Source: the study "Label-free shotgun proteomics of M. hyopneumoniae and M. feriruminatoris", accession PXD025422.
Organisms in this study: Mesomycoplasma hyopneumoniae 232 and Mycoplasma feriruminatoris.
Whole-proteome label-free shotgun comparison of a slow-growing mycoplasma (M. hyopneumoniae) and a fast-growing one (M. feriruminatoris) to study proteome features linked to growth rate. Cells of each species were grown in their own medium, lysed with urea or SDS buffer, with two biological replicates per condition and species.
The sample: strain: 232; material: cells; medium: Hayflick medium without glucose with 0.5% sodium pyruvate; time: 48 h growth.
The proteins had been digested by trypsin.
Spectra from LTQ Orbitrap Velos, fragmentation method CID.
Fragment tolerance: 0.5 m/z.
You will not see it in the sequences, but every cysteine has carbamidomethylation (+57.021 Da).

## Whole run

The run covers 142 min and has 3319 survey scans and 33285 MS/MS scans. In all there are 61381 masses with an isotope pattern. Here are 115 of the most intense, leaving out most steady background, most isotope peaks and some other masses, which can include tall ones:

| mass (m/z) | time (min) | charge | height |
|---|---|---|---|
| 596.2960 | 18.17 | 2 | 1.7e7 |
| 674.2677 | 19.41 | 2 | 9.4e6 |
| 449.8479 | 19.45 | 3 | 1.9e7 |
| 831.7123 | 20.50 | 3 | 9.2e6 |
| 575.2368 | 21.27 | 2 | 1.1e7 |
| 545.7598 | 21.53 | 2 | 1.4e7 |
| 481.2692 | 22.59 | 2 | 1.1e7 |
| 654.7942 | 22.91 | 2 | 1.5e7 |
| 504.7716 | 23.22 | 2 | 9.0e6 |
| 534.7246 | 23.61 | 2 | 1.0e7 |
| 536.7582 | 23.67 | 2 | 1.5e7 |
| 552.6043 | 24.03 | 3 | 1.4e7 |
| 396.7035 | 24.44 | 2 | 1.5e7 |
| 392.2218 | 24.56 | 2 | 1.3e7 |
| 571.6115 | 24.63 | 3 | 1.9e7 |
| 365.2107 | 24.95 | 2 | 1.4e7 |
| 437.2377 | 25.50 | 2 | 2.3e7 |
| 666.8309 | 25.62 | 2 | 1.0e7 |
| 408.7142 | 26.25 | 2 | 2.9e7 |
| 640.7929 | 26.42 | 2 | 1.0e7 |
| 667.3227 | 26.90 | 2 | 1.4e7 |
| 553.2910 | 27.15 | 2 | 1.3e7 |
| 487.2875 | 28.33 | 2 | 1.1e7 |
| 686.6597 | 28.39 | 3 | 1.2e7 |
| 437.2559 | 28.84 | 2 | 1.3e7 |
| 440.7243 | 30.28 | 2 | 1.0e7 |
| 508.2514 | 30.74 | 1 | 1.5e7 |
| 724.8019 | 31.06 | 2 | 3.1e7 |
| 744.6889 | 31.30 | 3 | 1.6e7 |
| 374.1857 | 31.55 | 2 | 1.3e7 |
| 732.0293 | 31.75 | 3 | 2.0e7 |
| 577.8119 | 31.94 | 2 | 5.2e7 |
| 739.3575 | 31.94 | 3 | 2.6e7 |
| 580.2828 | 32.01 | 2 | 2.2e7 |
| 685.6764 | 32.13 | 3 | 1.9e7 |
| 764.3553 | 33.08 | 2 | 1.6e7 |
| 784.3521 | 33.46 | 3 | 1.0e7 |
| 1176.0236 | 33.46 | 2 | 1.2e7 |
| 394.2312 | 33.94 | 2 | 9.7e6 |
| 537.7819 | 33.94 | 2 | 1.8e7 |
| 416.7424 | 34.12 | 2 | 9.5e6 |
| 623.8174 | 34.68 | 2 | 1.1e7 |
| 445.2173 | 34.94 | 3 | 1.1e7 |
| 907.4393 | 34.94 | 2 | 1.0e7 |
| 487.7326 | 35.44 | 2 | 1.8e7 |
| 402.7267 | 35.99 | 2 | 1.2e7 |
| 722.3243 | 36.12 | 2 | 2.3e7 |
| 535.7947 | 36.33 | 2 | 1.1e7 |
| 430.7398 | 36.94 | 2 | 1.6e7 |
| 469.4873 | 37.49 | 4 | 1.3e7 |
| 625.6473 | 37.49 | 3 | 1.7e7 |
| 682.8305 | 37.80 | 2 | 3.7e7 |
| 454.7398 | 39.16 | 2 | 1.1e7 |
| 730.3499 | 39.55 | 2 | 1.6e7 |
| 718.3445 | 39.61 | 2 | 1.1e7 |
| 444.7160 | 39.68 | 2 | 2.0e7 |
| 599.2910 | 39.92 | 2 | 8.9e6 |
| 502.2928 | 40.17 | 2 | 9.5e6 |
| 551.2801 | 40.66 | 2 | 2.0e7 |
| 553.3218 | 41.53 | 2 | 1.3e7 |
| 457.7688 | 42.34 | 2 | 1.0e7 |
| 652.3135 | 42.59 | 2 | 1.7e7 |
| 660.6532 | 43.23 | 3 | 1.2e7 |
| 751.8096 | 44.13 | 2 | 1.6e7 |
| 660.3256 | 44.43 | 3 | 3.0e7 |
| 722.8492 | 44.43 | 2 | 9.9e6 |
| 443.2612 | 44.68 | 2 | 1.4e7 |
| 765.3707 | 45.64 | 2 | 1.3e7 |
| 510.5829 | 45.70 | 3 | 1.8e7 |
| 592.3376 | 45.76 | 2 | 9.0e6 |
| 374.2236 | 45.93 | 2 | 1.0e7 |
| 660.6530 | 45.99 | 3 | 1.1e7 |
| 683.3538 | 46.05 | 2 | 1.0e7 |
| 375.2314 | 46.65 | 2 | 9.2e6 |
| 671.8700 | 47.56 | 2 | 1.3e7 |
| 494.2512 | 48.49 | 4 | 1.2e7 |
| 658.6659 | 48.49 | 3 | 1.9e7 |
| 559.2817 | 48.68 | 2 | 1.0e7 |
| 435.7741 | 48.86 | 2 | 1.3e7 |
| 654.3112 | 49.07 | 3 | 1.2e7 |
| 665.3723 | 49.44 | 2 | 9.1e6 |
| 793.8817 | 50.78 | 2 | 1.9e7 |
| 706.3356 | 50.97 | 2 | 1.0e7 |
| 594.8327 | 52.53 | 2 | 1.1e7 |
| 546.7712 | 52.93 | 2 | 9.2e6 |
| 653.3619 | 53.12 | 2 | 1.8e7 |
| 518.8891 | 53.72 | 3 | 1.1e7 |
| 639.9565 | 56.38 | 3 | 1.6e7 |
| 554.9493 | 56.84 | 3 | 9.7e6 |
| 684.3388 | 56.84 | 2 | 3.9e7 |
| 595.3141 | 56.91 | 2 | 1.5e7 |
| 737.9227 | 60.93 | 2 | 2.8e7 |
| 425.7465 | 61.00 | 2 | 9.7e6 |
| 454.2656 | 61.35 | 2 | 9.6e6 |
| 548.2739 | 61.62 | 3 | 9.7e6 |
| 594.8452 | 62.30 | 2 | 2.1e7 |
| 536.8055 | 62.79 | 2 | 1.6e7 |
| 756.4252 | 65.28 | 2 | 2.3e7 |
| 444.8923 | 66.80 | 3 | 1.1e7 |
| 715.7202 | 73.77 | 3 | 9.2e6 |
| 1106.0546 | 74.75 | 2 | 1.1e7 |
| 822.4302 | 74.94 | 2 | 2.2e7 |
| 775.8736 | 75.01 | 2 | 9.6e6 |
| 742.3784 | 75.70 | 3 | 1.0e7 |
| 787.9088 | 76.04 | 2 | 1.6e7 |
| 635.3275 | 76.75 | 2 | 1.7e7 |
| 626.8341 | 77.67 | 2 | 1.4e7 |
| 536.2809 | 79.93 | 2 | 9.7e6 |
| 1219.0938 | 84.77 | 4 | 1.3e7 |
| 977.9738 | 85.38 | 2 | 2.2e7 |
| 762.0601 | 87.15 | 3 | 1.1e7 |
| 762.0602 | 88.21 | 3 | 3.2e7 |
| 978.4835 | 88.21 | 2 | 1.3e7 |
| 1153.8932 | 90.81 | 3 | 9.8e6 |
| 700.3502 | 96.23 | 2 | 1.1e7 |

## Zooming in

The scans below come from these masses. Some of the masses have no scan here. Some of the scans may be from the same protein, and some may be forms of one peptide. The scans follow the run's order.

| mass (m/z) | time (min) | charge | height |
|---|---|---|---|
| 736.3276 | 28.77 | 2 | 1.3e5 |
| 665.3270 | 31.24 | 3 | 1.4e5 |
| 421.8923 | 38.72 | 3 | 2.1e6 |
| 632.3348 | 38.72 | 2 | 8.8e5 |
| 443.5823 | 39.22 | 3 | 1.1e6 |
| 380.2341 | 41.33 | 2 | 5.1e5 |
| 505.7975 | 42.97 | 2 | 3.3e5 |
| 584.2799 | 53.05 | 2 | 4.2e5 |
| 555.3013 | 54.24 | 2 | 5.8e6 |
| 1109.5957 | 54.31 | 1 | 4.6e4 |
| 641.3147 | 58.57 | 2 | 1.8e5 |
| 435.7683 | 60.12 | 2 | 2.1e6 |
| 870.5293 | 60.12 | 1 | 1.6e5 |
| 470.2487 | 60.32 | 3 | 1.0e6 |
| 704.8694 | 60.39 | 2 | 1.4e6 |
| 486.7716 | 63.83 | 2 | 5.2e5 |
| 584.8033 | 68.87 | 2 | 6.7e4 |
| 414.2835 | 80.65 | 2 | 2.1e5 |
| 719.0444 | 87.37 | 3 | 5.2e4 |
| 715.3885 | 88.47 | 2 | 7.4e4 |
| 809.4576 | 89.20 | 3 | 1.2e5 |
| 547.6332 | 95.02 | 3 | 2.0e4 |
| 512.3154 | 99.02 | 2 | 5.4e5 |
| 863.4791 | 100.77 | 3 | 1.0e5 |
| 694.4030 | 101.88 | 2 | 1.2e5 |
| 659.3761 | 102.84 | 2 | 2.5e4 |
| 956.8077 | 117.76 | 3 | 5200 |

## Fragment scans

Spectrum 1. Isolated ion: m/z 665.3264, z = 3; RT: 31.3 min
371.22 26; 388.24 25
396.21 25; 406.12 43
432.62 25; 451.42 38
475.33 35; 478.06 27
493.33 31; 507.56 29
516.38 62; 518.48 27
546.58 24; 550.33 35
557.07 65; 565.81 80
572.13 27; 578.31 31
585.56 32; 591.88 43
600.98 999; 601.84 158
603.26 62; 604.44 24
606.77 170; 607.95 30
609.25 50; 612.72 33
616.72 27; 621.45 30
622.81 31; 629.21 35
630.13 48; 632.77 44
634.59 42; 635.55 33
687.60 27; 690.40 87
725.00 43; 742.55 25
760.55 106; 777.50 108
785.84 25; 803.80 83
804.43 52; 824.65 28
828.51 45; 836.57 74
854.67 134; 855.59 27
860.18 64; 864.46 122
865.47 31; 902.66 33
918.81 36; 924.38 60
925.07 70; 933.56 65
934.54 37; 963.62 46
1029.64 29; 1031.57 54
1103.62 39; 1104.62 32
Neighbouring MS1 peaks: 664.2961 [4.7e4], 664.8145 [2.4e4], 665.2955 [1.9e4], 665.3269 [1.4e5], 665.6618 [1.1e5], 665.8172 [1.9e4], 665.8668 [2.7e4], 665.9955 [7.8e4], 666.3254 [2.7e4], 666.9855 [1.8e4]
Top hit: SAQTSAEKVEVSSSQQAEK [99%]
Source protein: Dihydrolipoamide acetyltransferase (aceF, Q600F2, Mesomycoplasma hyopneumoniae)
Matched peaks:
606.77: y17-H2O(3+)
854.67: y16(2+)
864.46: y8
777.50: y7
760.55: y14(2+) or b15(2+)
690.40: y6
803.80: y15(2+)
565.81: b11(2+)
603.26: y5
1031.57: b10
963.62: y9
902.66: b9
865.47: y8 iso1
388.24: b4
604.44: y5 iso1

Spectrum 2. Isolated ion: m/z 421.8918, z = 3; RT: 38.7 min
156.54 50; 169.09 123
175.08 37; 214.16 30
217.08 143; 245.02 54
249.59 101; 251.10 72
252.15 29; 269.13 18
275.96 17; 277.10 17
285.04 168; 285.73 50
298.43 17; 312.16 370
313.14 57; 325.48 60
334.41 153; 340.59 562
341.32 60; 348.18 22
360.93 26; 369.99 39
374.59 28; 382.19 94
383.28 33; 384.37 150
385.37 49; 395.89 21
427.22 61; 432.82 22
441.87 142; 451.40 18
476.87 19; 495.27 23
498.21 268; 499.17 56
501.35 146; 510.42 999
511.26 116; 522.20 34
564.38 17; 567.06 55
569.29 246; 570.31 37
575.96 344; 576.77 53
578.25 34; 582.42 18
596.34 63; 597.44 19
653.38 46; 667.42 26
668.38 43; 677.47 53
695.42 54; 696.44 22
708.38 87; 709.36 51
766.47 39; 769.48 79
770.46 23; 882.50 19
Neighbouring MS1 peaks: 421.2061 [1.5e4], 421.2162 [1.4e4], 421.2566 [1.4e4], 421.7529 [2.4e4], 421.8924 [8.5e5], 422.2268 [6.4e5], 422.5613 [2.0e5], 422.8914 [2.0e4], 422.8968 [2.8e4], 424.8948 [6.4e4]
Top hit: IMHLTVAADHR [99%]
Source protein: Dihydrolipoamide acetyltransferase (aceF, Q600F2, Mesomycoplasma hyopneumoniae)
Matched peaks:
510.42: y9(2+)
340.59: y9(3+)
312.16: y2
575.96: y10(2+)
498.21: y4
569.29: y5
285.04: y5(2+)
501.35: y9-H2O(2+)
217.08: a2
441.87: y8(2+)
249.59: y4(2+)
382.19: b3
769.48: y7
596.34: b5
427.22: y3
499.17: y4 iso1
695.42: b6
668.38: y6
766.47: b7
175.08: y1
570.31: y5 iso1
383.28: b3 iso1
214.16: y3(2+)
495.27: b4
770.46: y7 iso1
348.18: b6(2+)
696.44: b6 iso1
882.50: y8
597.44: b5 iso1

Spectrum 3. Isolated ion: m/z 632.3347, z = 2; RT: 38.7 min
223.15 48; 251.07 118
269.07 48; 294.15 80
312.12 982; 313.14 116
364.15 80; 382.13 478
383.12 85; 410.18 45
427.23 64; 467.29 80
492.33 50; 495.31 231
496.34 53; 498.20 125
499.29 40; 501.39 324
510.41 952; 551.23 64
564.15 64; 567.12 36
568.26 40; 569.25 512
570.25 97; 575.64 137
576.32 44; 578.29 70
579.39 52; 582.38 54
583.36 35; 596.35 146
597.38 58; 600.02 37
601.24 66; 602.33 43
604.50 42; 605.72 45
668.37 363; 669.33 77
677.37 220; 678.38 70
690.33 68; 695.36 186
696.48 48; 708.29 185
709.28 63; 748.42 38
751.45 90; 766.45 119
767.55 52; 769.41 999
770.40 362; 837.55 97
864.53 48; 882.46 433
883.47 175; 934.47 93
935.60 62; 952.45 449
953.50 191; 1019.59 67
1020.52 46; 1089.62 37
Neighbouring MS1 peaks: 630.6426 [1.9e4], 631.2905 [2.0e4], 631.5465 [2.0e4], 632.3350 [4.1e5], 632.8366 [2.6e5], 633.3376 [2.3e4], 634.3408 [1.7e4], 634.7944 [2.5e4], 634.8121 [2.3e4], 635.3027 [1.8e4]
Same neutral mass as scan 2, at another charge and at about the same time. The peaks in common include scan 2's y3, y4, y5, y6, y7, y8, y9(2+) and y10(2+).
Top hit: IMHLTVAADHR [99%]
Source protein: Dihydrolipoamide acetyltransferase (aceF, Q600F2, Mesomycoplasma hyopneumoniae)
Matched peaks:
769.41: y7
312.12: y2
510.41: y9(2+)
569.25: y5
382.13: b3
952.45: b9
882.46: y8
668.37: y6
770.40: y7 iso1
501.39: y9-H2O(2+)
495.31: b4
677.37: b6-H2O
953.50: b9 iso1
695.36: b6
883.47: y8 iso1
596.35: b5
575.64: y10(2+)
498.20: y4
766.45: b7
837.55: b8
570.25: y5 iso1
934.47: b9-H2O
751.45: y7-H2O
383.12: b3 iso1
294.15: y2-H2O
467.29: a4
364.15: b3-H2O
669.33: y6 iso1
578.29: b5-H2O
678.38: b6-H2O iso1
1019.59: y9
427.23: y3
551.23: y5-H2O
935.60: b9-H2O iso1
597.38: b5 iso1
496.34: b4 iso1
767.55: b7 iso1
696.48: b6 iso1
864.53: y8-H2O
1020.52: y9 iso1
410.18: y3-NH3
499.29: y4 iso1
748.42: b7-H2O
1089.62: b10

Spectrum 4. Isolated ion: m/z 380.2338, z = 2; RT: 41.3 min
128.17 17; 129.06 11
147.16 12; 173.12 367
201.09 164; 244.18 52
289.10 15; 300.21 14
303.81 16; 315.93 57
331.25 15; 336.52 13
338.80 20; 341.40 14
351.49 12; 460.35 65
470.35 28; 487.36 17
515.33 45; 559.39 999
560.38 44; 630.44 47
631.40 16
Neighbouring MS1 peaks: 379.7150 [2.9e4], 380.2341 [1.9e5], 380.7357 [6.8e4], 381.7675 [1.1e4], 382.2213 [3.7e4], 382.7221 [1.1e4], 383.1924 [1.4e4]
Top hit: SIVEIAK [99%]
Source protein: Dihydrolipoamide acetyltransferase (aceF, Q600F2, Mesomycoplasma hyopneumoniae)
Matched peaks:
559.39: y5
173.12: a2
201.09: b2
460.35: y4
560.38: y5 iso1
331.25: y3
147.16: y1

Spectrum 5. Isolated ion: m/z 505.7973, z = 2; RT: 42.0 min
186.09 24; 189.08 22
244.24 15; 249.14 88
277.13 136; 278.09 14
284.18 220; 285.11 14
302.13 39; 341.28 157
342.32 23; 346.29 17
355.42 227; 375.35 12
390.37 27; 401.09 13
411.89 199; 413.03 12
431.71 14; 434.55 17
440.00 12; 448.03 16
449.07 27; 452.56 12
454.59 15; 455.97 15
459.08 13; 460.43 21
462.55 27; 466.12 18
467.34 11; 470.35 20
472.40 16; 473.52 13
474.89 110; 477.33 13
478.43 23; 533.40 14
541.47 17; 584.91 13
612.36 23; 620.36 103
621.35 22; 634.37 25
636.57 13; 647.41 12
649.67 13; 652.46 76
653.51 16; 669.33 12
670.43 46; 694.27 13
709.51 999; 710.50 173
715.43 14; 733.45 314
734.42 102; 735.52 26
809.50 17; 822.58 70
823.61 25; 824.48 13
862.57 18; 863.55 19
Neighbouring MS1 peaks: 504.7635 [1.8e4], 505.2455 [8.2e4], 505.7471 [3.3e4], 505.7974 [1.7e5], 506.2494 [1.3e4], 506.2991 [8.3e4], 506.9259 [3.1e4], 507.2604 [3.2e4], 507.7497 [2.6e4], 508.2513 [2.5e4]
Top hit: TSIPASIPPK [99%]
Source protein: Dihydrolipoamide acetyltransferase (aceF, Q600F2, Mesomycoplasma hyopneumoniae)
Matched peaks:
709.51: y7
355.42: y7(2+)
284.18: b3-H2O
411.89: y8(2+)
710.50: y7 iso1
341.28: y3
652.46: b7-H2O
822.58: y8
670.43: b7
302.13: b3
823.61: y8 iso1
612.36: y6
189.08: b2
653.51: b7-H2O iso1

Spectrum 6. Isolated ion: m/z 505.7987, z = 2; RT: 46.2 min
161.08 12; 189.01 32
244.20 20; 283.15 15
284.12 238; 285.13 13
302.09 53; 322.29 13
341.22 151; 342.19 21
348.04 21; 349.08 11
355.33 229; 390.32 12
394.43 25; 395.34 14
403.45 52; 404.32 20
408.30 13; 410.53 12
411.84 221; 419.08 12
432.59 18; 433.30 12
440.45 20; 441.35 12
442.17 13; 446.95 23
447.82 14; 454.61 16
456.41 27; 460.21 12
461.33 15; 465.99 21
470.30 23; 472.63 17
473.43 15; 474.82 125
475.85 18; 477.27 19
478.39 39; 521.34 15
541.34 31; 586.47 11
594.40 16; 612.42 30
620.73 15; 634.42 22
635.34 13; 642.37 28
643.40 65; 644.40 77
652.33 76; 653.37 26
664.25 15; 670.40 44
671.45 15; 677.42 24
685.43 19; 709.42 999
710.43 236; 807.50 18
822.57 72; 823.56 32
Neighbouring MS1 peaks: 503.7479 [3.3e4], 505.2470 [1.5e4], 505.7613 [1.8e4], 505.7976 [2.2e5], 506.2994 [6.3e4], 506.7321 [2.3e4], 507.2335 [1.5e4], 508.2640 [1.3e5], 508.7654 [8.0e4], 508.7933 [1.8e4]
Same precursor as scan 5, but 4 min later. Shared peaks include scan 5's b3, b7, y3, y6, y7, y7(2+), y8 and y8(2+).
Top hit: TSIPASIPPK [99%]
Source protein: Dihydrolipoamide acetyltransferase (aceF, Q600F2, Mesomycoplasma hyopneumoniae)
Matched peaks:
709.42: y7
284.12: b3-H2O
710.43: y7 iso1
355.33: y7(2+)
411.84: y8(2+)
341.22: y3
652.33: b7-H2O
822.57: y8
302.09: b3
670.40: b7
189.01: b2
823.56: y8 iso1
541.34: y5
612.42: y6
642.37: a7
470.30: b5
671.45: b7 iso1

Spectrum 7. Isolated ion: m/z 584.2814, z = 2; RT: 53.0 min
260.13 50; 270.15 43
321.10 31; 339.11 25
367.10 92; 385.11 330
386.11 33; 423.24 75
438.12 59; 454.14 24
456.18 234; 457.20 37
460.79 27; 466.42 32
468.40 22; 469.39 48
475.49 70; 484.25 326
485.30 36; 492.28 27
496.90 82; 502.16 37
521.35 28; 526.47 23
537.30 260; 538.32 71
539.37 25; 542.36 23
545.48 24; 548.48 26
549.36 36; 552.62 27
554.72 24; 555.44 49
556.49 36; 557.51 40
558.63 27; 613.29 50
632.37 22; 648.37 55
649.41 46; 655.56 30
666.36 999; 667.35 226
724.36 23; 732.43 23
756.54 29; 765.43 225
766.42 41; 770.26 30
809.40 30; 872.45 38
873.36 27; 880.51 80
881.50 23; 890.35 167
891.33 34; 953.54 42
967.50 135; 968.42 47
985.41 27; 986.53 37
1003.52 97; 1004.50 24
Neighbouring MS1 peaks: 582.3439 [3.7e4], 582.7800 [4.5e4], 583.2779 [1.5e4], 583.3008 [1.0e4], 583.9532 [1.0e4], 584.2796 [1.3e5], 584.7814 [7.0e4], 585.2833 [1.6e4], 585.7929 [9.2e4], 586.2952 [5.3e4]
Top hit: EASDVENYIK [99%]
Source protein: Dihydrolipoamide acetyltransferase (aceF, Q600F2, Mesomycoplasma hyopneumoniae)
Matched peaks:
666.36: y5
385.11: b4-H2O
484.25: y8(2+) or b5-H2O
537.30: y4
667.35: y5 iso1
765.43: y6
890.35: b8-H2O
967.50: y8
1003.52: b9-H2O
880.51: y7
423.24: y3
538.32: y4 iso1
648.37: y5-H2O
613.29: b6-H2O
968.42: y8 iso1
270.15: b3-H2O
766.42: y6 iso1
502.16: b5
386.11: b4-H2O iso1
881.50: y7 iso1

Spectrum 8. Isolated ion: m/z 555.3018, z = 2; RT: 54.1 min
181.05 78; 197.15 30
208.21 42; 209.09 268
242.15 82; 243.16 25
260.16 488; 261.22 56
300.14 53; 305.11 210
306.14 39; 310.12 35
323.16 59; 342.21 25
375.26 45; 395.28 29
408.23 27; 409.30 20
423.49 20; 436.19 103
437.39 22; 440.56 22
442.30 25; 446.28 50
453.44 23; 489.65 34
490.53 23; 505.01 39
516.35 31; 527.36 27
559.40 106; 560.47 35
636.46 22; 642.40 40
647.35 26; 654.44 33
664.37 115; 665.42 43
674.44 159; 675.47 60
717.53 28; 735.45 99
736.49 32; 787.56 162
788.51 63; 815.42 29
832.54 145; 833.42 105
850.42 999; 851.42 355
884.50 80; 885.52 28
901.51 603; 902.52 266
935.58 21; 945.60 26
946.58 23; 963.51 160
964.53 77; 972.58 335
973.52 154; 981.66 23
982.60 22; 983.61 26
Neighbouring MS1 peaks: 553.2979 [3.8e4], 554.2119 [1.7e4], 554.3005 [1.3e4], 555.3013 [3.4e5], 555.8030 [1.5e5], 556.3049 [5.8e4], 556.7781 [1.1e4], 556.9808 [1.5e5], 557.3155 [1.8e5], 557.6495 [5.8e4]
Top hit: HANIDLADLK [99%]
Source protein: Dihydrolipoamide acetyltransferase (aceF, Q600F2, Mesomycoplasma hyopneumoniae)
Matched peaks:
850.42: b8
901.51: y8
260.16: y2
851.42: b8 iso1
972.58: y9
209.09: b2
902.52: y8 iso1
305.11: b3-H2O
787.56: y7
963.51: b9
674.44: y6
973.52: y9 iso1
832.54: b8-H2O
664.37: b6
559.40: y5
436.19: b4
735.45: b7
242.15: y2-H2O
884.50: y8-NH3
181.05: a2
964.53: b9 iso1
788.51: y7 iso1
675.47: y6 iso1
323.16: b3
446.28: y4
375.26: y3
665.42: b6 iso1
560.47: y5 iso1
736.49: b7 iso1
885.52: y8-NH3 iso1
408.23: a4
647.35: b6-NH3
437.39: b4 iso1

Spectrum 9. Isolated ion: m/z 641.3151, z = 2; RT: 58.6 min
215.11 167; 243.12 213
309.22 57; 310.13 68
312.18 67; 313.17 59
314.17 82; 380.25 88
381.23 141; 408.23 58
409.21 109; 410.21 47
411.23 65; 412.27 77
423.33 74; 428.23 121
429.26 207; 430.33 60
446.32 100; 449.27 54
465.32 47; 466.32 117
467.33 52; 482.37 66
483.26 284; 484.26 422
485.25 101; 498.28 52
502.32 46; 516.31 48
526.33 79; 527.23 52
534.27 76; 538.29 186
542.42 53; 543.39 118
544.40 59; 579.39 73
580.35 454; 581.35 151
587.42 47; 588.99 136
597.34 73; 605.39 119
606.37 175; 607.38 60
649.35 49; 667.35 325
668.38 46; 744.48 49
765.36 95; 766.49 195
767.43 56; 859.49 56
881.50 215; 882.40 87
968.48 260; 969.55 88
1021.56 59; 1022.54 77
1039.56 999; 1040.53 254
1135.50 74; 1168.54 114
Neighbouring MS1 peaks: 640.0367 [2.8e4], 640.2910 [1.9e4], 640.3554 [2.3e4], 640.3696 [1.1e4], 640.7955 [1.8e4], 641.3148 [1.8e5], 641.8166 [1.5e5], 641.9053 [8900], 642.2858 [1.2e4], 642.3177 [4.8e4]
Top hit: IEASDVEN(+0.98)YIK [99%]
Source protein: Dihydrolipoamide acetyltransferase (aceF, Q600F2, Mesomycoplasma hyopneumoniae)
Matched peaks:
1039.56: y9
667.35: y5
968.48: y8
1040.53: y9 iso1
881.50: y7
243.12: b2
766.49: y6
538.29: y4
215.11: a2
1168.54: y10
969.55: y8 iso1
882.40: y7 iso1
314.17: b3
1135.50: b10
423.33: y3
597.34: b6-H2O
1021.56: y9-H2O
859.49: b8
767.43: y6 iso1
498.28: b5-H2O
744.48: b7
649.35: y5-H2O
516.31: b5
587.42: a6
668.38: y5 iso1

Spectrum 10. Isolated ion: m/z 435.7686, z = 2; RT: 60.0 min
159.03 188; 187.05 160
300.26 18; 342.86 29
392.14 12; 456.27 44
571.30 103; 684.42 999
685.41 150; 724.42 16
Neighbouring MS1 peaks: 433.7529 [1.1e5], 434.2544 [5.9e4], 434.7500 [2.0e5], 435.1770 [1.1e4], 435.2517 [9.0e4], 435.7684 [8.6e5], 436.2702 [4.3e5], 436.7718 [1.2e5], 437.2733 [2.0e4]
Top hit: SVLDPVLK [99%]
Source protein: Dihydrolipoamide acetyltransferase (aceF, Q600F2, Mesomycoplasma hyopneumoniae)
Matched peaks:
684.42: y6
159.03: a2
187.05: b2
685.41: y6 iso1
571.30: y5
456.27: y4
342.86: y6(2+)
300.26: b3
724.42: b7

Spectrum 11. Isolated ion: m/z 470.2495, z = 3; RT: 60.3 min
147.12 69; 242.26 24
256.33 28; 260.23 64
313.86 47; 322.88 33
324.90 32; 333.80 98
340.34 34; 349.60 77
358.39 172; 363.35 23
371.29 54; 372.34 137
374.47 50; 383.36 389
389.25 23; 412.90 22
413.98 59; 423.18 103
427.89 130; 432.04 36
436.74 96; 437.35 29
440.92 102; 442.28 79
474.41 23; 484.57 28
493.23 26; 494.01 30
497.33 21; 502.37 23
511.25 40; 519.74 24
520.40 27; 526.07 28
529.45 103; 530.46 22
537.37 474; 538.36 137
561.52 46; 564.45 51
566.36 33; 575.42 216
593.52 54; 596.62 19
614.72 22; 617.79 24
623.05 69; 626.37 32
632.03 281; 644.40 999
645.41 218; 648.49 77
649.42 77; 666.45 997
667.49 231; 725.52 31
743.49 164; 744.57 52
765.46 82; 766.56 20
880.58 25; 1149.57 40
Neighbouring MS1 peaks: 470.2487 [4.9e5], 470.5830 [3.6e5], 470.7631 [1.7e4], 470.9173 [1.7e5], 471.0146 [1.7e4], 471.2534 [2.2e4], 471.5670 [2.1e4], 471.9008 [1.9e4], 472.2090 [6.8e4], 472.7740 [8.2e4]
Against scan 7, the neutral mass is about 241.18 Da heavier. The peaks in common include that scan's y3, y4, y5, y6 and y7. Moved by the same mass: scan 7's b5 to 743.49 (b7 here).
Top hit: KIEASDVENYIK [99%]
Source protein: Dihydrolipoamide acetyltransferase (aceF, Q600F2, Mesomycoplasma hyopneumoniae)
Matched peaks:
644.40: b6
666.45: y5
537.37: y4
383.36: y6(2+)
632.03: b11(2+) or y11-H2O(2+)
667.49: y5 iso1
645.41: b6 iso1
575.42: b10(2+) or y10-H2O(2+)
743.49: b7
372.34: b7(2+)
538.36: y4 iso1
427.89: b8-H2O(2+)
423.18: y3
529.45: b5
440.92: y7(2+)
333.80: y5(2+)
436.74: b8(2+)
765.46: y6
442.28: b4
648.49: y5-H2O
147.12: y1
260.23: y2
371.29: b3
744.57: b7 iso1
1149.57: b10
322.88: b6(2+)
626.37: b6-H2O
494.01: b9(2+)
880.58: y7
519.74: y9(2+)
530.46: b5 iso1
766.56: y6 iso1

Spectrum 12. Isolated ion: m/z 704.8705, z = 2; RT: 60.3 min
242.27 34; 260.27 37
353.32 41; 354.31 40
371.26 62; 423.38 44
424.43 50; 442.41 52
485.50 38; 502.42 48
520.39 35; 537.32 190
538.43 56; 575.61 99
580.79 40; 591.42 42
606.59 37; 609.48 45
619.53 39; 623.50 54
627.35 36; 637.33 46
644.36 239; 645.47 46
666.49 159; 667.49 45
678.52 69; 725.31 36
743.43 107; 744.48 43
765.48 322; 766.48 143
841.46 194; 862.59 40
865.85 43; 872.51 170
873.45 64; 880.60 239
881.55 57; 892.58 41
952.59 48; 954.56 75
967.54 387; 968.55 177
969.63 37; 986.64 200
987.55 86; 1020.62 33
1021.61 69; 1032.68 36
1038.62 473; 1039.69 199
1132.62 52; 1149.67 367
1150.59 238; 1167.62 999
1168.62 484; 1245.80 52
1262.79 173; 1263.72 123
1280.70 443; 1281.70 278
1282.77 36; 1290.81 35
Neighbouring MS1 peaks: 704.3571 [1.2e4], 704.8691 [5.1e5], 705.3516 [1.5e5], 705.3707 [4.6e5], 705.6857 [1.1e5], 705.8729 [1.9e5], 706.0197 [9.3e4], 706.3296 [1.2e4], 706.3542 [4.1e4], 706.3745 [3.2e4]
Same neutral mass as scan 11, in a different charge state and at about the same time. Shared peaks include that scan's b7, b10, y2, y3, y4, y5, y6 and y7.
Top hit: KIEASDVENYIK [99%]
Source protein: Dihydrolipoamide acetyltransferase (aceF, Q600F2, Mesomycoplasma hyopneumoniae)
Matched peaks:
1167.62: y10
1168.62: y10 iso1
1038.62: y9
1280.70: y11
967.54: y8
1149.67: b10
765.48: y6
1281.70: y11 iso1
644.36: b6
880.60: y7
986.64: b9
1039.69: y9 iso1
537.32: y4
1262.79: b11
872.51: b8
666.49: y5
766.48: y6 iso1
743.43: b7
575.61: b10(2+) or y10-H2O(2+)
987.55: b9 iso1
1021.61: y9-NH3
873.45: b8 iso1
371.26: b3
881.55: y7 iso1
538.43: y4 iso1
1245.80: b11-NH3
442.41: b4
1132.62: b10-NH3
424.43: b4-H2O
645.47: b6 iso1
667.49: y5 iso1
423.38: y3
744.48: b7 iso1
353.32: b3-H2O
862.59: y7-H2O
260.27: y2
627.35: b6-NH3
1020.62: y9-H2O

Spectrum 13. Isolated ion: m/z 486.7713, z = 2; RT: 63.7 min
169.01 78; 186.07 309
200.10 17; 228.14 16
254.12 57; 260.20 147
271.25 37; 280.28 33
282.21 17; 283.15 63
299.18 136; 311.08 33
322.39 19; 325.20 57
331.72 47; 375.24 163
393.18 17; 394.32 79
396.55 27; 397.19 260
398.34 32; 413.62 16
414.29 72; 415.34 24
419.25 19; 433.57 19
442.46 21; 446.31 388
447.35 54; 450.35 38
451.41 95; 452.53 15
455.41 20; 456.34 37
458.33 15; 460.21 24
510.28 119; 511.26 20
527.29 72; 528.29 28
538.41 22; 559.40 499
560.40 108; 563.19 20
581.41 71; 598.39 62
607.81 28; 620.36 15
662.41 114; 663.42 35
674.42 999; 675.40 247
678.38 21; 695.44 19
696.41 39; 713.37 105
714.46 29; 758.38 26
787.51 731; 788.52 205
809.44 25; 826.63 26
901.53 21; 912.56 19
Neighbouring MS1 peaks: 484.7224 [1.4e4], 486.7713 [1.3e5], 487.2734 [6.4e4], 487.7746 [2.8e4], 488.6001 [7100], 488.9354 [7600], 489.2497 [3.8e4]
Against scan 8, this peptide measures about 137.06 Da lighter. Shared peaks include that scan's y2, y3, y4, y5, y6, y7 and y8. Moved by the same mass: that scan's b3 to 186.07 (b2 here), b4 to 299.18 (b3 here), b6 to 527.29 (b5 here), b7 to 598.39 (b6 here), b8 to 713.37 (b7 here).
Top hit: ANIDLADLK [99%]
Source protein: Dihydrolipoamide acetyltransferase (aceF, Q600F2, Mesomycoplasma hyopneumoniae)
Matched peaks:
674.42: y6
787.51: y7
559.40: y5
446.31: y4
186.07: b2
397.19: b4-NH3
675.40: y6 iso1
788.52: y7 iso1
375.24: y3
260.20: y2
299.18: b3
510.28: b5-NH3
560.40: y5 iso1
713.37: b7
451.41: y8(2+)
394.32: y7(2+)
169.01: b2-NH3
414.29: b4
527.29: b5
581.41: b6-NH3
598.39: b6
447.35: y4 iso1
696.41: b7-NH3
271.25: a3
280.28: y5(2+)
398.34: b4-NH3 iso1
714.46: b7 iso1
528.29: b5 iso1
809.44: b8-NH3
415.34: b4 iso1
901.53: y8
511.26: b5-NH3 iso1
282.21: b3-NH3

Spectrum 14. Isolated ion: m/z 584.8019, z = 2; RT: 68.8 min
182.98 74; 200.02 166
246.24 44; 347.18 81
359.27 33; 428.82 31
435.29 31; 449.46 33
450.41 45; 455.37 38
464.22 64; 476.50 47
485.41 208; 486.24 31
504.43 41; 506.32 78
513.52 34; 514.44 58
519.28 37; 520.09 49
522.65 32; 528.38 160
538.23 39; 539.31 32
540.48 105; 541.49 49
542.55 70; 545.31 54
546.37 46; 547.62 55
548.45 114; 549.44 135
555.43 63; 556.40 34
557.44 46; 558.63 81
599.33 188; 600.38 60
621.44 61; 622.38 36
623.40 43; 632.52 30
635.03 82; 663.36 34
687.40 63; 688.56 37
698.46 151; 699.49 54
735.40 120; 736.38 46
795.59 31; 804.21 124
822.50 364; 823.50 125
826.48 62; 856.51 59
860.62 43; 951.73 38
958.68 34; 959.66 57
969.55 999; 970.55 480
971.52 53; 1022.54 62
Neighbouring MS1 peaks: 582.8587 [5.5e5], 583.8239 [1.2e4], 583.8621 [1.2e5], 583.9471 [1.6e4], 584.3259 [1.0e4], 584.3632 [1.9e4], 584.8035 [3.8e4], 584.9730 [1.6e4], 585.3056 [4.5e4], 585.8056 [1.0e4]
Top hit: AQFSNDFLVK [99%]
Source protein: Probable endonuclease 4 (nfo, Q601Y6, Mesomycoplasma hyopneumoniae)
Matched peaks:
969.55: y8
970.55: y8 iso1
822.50: y7
485.41: y8(2+)
200.02: b2
549.44: y9(2+)
823.50: y7 iso1
735.40: y6
548.45: b5
540.48: y9-H2O(2+)
347.18: b3
506.32: y4
1022.54: b9
621.44: y5
736.38: y6 iso1
246.24: y2
663.36: b6
359.27: y3

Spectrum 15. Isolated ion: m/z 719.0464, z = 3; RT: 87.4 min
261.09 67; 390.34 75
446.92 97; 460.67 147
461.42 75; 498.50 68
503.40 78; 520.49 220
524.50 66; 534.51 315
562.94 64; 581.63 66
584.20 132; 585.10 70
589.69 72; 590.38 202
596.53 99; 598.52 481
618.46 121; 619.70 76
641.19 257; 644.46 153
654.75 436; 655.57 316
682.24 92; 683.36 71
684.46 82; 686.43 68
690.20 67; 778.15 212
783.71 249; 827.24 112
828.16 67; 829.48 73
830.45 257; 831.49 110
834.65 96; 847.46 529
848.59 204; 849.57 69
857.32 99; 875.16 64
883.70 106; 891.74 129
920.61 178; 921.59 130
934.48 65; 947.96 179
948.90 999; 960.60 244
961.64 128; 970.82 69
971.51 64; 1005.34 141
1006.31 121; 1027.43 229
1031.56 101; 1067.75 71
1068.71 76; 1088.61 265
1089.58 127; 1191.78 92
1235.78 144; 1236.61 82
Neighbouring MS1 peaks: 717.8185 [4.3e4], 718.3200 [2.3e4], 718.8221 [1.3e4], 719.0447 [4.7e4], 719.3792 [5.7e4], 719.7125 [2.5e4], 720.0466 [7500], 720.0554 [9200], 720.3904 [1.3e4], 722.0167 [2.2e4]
Top hit: FRKPDYLFGAIQESLENK [99%]
Source protein: Probable endonuclease 4 (nfo, Q601Y6, Mesomycoplasma hyopneumoniae)
Matched peaks:
847.46: y7
598.52: b10(2+)
654.75: b11(2+)
534.51: b8(2+)
1088.61: y10
830.45: y7-NH3
783.71: b13(2+)
960.60: y8
848.59: y7 iso1
590.38: y5
947.96: b16(2+)
920.61: b7
644.46: b5
1235.78: y11
1005.34: b17(2+)
921.59: b7 iso1
961.64: y8 iso1
1089.58: y10 iso1
618.46: y11(2+)
827.24: b14(2+)
831.49: y7-NH3 iso1
883.70: b15(2+)
1031.56: y9
1236.61: y11 iso1
503.40: y4
390.34: y3
829.48: y7-H2O
1067.75: b8
261.09: y2
562.94: b9(2+)

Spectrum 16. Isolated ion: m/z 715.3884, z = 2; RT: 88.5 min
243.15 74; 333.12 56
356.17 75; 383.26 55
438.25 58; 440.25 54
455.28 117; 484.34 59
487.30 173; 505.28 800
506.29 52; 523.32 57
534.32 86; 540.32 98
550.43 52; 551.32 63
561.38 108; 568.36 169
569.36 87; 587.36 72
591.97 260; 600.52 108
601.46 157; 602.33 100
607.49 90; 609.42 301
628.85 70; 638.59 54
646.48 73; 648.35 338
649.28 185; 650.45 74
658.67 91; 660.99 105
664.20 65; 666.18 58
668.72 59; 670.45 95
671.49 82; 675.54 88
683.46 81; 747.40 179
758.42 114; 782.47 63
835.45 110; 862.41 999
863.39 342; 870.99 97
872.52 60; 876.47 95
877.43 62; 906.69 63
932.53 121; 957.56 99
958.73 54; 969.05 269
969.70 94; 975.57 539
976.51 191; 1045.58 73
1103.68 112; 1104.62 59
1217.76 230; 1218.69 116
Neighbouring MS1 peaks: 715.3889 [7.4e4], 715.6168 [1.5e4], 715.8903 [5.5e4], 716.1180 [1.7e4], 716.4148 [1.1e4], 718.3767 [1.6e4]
Top hit: LVNQIDVSDLWK [99%]
Source protein: Dihydrolipoamide acetyltransferase (aceF, Q600F2, Mesomycoplasma hyopneumoniae)
Matched peaks:
862.41: y7
975.57: y8
863.39: y7 iso1
648.35: y5
609.42: y10(2+)
1217.76: y10
976.51: y8 iso1
649.28: y5 iso1
747.40: y6
568.36: b5
455.28: b4
1218.69: y10 iso1
1103.68: y9
561.38: y4
600.52: y10-H2O(2+)
957.56: y8-H2O
540.32: a5
683.46: b6
782.47: b7
551.32: b5-NH3
1104.62: y9 iso1
438.25: b4-NH3
333.12: y2
958.73: y8-H2O iso1
550.43: b5-H2O

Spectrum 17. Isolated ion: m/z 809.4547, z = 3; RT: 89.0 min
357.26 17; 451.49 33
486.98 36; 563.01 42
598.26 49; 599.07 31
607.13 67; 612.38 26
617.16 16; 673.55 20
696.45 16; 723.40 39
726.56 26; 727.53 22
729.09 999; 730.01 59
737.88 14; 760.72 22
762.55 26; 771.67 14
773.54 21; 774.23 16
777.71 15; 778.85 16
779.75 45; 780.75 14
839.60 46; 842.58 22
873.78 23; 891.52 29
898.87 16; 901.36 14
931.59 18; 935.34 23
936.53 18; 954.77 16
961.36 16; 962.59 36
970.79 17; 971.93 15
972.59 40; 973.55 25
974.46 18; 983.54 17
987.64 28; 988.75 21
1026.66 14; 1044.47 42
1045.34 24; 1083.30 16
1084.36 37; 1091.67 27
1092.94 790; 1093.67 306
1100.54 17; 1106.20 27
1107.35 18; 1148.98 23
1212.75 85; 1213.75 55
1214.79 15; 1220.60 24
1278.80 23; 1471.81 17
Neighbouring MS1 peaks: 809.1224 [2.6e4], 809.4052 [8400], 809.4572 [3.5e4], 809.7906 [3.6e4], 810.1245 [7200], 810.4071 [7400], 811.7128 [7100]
Top hit: QIPPEDIIVHAPYIINPASPIK isolated at M+1 [65%]
Source protein: Probable endonuclease 4 (nfo, Q601Y6, Mesomycoplasma hyopneumoniae), if the peptide is right
Matched peaks:
729.09: y20(3+)
1092.94: y20(2+)
1212.75: y11
607.13: y11(2+)
839.60: y8
1044.47: y19(2+)
987.64: b9-H2O
612.38: y6
726.56: y7
873.78: y16(2+)
988.75: b9-H2O iso1

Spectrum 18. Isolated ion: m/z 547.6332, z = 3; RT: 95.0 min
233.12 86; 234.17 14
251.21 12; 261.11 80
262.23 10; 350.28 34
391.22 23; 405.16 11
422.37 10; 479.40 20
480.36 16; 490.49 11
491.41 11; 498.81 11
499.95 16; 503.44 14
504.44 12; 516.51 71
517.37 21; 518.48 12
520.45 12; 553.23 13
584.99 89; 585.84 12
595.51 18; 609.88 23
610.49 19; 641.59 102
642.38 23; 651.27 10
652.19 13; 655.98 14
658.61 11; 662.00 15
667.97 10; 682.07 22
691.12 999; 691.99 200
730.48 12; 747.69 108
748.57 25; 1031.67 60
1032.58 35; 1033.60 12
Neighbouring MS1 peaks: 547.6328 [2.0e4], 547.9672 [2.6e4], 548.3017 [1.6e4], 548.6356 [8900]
Top hit: FLVLHPGFFTSFTK [90%]
Source protein: Probable endonuclease 4 (nfo, Q601Y6, Mesomycoplasma hyopneumoniae)
Matched peaks:
691.12: y12(2+)
747.69: y13(2+)
641.59: y11(2+)
584.99: y10(2+)
233.12: a2
261.11: b2
516.51: y9(2+)
1031.67: y9
1032.58: y9 iso1
682.07: y12-H2O(2+)

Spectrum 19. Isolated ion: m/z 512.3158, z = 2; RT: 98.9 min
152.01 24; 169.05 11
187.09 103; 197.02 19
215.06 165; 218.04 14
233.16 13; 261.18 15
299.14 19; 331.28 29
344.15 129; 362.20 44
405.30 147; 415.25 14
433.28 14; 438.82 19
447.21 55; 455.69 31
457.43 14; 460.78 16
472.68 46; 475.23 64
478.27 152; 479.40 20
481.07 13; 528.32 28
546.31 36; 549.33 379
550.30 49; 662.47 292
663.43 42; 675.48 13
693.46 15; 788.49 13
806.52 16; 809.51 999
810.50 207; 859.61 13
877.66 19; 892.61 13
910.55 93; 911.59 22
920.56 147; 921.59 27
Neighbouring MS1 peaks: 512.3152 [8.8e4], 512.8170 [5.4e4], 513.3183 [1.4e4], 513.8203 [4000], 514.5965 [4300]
Top hit: LTFLAFIAK [99%]
Source protein: Dihydrolipoamide acetyltransferase (aceF, Q600F2, Mesomycoplasma hyopneumoniae)
Matched peaks:
809.51: y7
549.33: y5
662.47: y6
810.50: y7 iso1
215.06: b2
478.27: y4
405.30: y7(2+)
344.15: b3-H2O
187.09: a2
910.55: y8
475.23: b4
550.30: y5 iso1
362.20: b3
663.43: y6 iso1
546.31: b5
455.69: y8(2+)
331.28: y3
528.32: b5-H2O
911.59: y8 iso1
479.40: y4 iso1
806.52: b7

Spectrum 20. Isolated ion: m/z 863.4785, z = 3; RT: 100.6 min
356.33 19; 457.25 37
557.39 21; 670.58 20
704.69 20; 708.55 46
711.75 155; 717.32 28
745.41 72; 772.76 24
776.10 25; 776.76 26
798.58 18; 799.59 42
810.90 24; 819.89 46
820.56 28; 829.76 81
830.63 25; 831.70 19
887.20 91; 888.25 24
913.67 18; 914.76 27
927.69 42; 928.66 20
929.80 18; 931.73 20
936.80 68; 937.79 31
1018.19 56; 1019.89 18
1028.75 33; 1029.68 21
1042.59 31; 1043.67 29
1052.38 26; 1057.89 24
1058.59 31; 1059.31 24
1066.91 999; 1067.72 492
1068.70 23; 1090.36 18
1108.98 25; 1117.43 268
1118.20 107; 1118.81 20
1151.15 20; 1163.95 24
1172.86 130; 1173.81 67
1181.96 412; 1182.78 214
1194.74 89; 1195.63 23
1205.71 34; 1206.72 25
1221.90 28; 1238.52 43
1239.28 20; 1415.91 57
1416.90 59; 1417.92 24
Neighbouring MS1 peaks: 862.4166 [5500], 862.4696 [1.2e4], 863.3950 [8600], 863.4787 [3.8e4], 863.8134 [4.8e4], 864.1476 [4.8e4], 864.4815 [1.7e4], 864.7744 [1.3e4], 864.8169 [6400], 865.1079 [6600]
Top hit: ILETPYVDNKPIYDQEIALLLK [99%]
Source protein: Probable endonuclease 4 (nfo, Q601Y6, Mesomycoplasma hyopneumoniae)
Matched peaks:
1066.91: y18(2+)
1181.96: y20(2+)
1117.43: y19(2+)
711.75: y18(3+)
1172.86: y20-H2O(2+)
887.20: y15(2+)
829.76: y14(2+)
936.80: y16(2+)
1416.90: y12 iso1
1415.91: y12
1018.19: y17(2+)
708.55: y12(2+)
927.69: y8
799.59: y7
457.25: b4
1205.71: y10
1042.59: y9
1221.90: b21(2+)
717.32: b6
1206.72: y10 iso1
772.76: y13(2+)
557.39: y5
928.66: y8 iso1
670.58: y6
356.33: b3

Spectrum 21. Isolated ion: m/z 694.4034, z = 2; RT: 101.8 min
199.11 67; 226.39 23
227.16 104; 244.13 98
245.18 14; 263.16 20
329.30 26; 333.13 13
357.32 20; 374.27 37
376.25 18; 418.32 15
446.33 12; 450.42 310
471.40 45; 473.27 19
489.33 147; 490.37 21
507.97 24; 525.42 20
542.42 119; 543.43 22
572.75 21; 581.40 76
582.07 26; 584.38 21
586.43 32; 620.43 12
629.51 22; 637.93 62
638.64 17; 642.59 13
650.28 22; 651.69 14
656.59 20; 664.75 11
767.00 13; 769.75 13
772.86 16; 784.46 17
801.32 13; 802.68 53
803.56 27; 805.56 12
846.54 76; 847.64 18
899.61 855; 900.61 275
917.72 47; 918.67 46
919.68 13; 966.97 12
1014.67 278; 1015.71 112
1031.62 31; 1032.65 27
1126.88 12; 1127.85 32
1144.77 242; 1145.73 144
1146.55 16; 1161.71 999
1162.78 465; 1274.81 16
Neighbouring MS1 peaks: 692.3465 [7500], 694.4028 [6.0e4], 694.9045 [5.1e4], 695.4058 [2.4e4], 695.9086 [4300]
Top hit: IIFDPLFANIPK [99%]
Source protein: Probable endonuclease 4 (nfo, Q601Y6, Mesomycoplasma hyopneumoniae)
Matched peaks:
1161.71: y10
899.61: y8
1162.78: y10 iso1
450.42: y8(2+)
1014.67: y9
900.61: y8 iso1
1144.77: b10
489.33: b4
1145.73: b10 iso1
542.42: y5
1015.71: y9 iso1
227.16: b2
244.13: y2
846.54: b7
581.40: y10(2+)
199.11: a2
637.93: y11(2+)
802.68: y7
917.72: b8
374.27: b3
586.43: b5
1031.62: b9
803.56: y7 iso1
507.97: y9(2+)
543.43: y5 iso1
490.37: b4 iso1
525.42: y5-NH3
847.64: b7 iso1

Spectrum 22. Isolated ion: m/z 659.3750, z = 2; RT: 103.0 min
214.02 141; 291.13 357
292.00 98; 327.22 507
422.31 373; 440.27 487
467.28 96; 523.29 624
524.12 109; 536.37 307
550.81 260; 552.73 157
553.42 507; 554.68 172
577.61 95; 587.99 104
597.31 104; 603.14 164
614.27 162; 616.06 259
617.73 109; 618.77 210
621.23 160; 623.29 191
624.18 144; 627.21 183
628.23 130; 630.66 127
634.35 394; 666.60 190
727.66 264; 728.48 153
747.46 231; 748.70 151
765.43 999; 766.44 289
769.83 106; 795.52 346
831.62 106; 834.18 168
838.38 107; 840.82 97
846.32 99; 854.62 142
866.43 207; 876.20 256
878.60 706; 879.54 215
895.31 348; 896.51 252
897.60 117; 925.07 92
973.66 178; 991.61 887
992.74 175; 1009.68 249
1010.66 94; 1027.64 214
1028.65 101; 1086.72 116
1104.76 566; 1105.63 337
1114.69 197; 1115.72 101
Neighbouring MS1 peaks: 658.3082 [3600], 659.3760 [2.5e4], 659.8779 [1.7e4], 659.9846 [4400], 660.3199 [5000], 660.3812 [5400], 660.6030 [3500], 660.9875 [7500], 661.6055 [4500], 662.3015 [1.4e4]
Top hit: NVILLLETMSGK [99%]
Source protein: Probable endonuclease 4 (nfo, Q601Y6, Mesomycoplasma hyopneumoniae)
Matched peaks:
765.43: y7
991.61: y9
878.60: y8
523.29: y5
1104.76: y10
327.22: b3
553.42: b5
440.27: b4
422.31: y4 or b4-H2O
291.13: y3
795.52: b7
1105.63: y10 iso1
536.37: b5-NH3
766.44: y7 iso1
1009.68: b9-H2O
747.46: y7-H2O
1027.64: b9
1114.69: b10
666.60: b6
992.74: y9 iso1
214.02: b2
524.12: y5 iso1
1115.72: b10 iso1
1028.65: b9 iso1
1010.66: b9-H2O iso1

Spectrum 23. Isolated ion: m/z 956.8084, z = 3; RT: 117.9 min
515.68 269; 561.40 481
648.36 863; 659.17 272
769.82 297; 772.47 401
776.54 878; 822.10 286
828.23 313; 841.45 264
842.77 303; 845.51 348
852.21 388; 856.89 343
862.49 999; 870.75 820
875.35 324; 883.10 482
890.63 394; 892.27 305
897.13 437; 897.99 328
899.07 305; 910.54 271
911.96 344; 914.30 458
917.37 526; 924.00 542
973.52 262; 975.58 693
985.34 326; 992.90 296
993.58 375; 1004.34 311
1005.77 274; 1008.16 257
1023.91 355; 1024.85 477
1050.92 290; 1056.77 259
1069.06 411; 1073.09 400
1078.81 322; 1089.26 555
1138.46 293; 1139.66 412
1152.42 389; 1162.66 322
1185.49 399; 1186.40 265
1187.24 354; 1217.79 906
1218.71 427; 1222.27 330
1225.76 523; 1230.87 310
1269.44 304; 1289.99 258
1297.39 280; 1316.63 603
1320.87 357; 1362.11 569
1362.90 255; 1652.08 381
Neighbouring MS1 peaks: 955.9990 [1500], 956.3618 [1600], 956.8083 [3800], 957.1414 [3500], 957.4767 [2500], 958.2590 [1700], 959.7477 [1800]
Top hit: AMTNSWNSVAYVNLVNQIDVSDLWK isolated at M+1 [90%]
Source protein: Dihydrolipoamide acetyltransferase (aceF, Q600F2, Mesomycoplasma hyopneumoniae)
Matched peaks:
862.49: y7
1217.79: y10
776.54: b14(2+)
648.36: y5
975.58: y8
1316.63: y11
1089.26: y19(2+)
1225.76: y21(2+)
883.10: b16(2+)
561.40: y4
1218.71: y10 iso1
772.47: y13(2+)
822.10: y14(2+)
659.17: y11(2+)
973.52: b9-H2O

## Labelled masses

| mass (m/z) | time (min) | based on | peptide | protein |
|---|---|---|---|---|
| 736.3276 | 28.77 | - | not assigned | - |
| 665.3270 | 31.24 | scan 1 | SAQTSAEKVEVSSSQQAEK | aceF |
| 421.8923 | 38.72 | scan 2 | IMHLTVAADHR | aceF |
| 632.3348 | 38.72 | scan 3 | IMHLTVAADHR | aceF |
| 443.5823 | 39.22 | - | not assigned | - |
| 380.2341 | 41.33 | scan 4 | SIVEIAK | aceF |
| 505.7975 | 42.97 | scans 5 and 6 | TSIPASIPPK | aceF |
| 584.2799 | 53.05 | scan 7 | EASDVENYIK | aceF |
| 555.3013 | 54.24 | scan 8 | HANIDLADLK | aceF |
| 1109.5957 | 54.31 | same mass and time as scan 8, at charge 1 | HANIDLADLK | aceF |
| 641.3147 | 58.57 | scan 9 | IEASDVEN(+0.98)YIK | aceF |
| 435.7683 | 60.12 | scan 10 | SVLDPVLK | aceF |
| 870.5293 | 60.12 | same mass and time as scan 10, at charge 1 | SVLDPVLK | aceF |
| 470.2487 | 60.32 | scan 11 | KIEASDVENYIK | aceF |
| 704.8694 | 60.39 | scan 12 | KIEASDVENYIK | aceF |
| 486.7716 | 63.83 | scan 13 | ANIDLADLK | aceF |
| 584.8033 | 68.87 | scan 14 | AQFSNDFLVK | nfo |
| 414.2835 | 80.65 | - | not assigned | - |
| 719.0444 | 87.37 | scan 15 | FRKPDYLFGAIQESLENK | nfo |
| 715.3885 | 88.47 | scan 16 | LVNQIDVSDLWK | aceF |
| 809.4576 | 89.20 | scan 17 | QIPPEDIIVHAPYIINPASPIK isolated at M+1 (uncertain) | nfo, if the peptide is right |
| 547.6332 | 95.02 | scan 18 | FLVLHPGFFTSFTK | nfo |
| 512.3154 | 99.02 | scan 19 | LTFLAFIAK | aceF |
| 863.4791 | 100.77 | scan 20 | ILETPYVDNKPIYDQEIALLLK | nfo |
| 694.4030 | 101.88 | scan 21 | IIFDPLFANIPK | nfo |
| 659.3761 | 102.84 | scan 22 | NVILLLETMSGK | nfo |
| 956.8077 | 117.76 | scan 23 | AMTNSWNSVAYVNLVNQIDVSDLWK isolated at M+1 | aceF |

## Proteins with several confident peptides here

- Scans 1, 2, 3, 4, 5, 6, 7, 8, 9, 10, 11, 12, 13, 16, 19 and 23: 13 peptides of Dihydrolipoamide acetyltransferase (aceF, Q600F2, Mesomycoplasma hyopneumoniae). These scans cover residues 16-25, 30-41, 45-73, 91-115, 119-126, 132-140, 193-199 and 269-279 of its 306 residues.
- Scans 14, 15, 18, 20, 21 and 22: 6 peptides of Probable endonuclease 4 (nfo, Q601Y6, Mesomycoplasma hyopneumoniae). These scans cover residues 10-27, 83-92, 104-117, 137-148 and 241-274 of its 276 residues. Scan 17 may belong here too.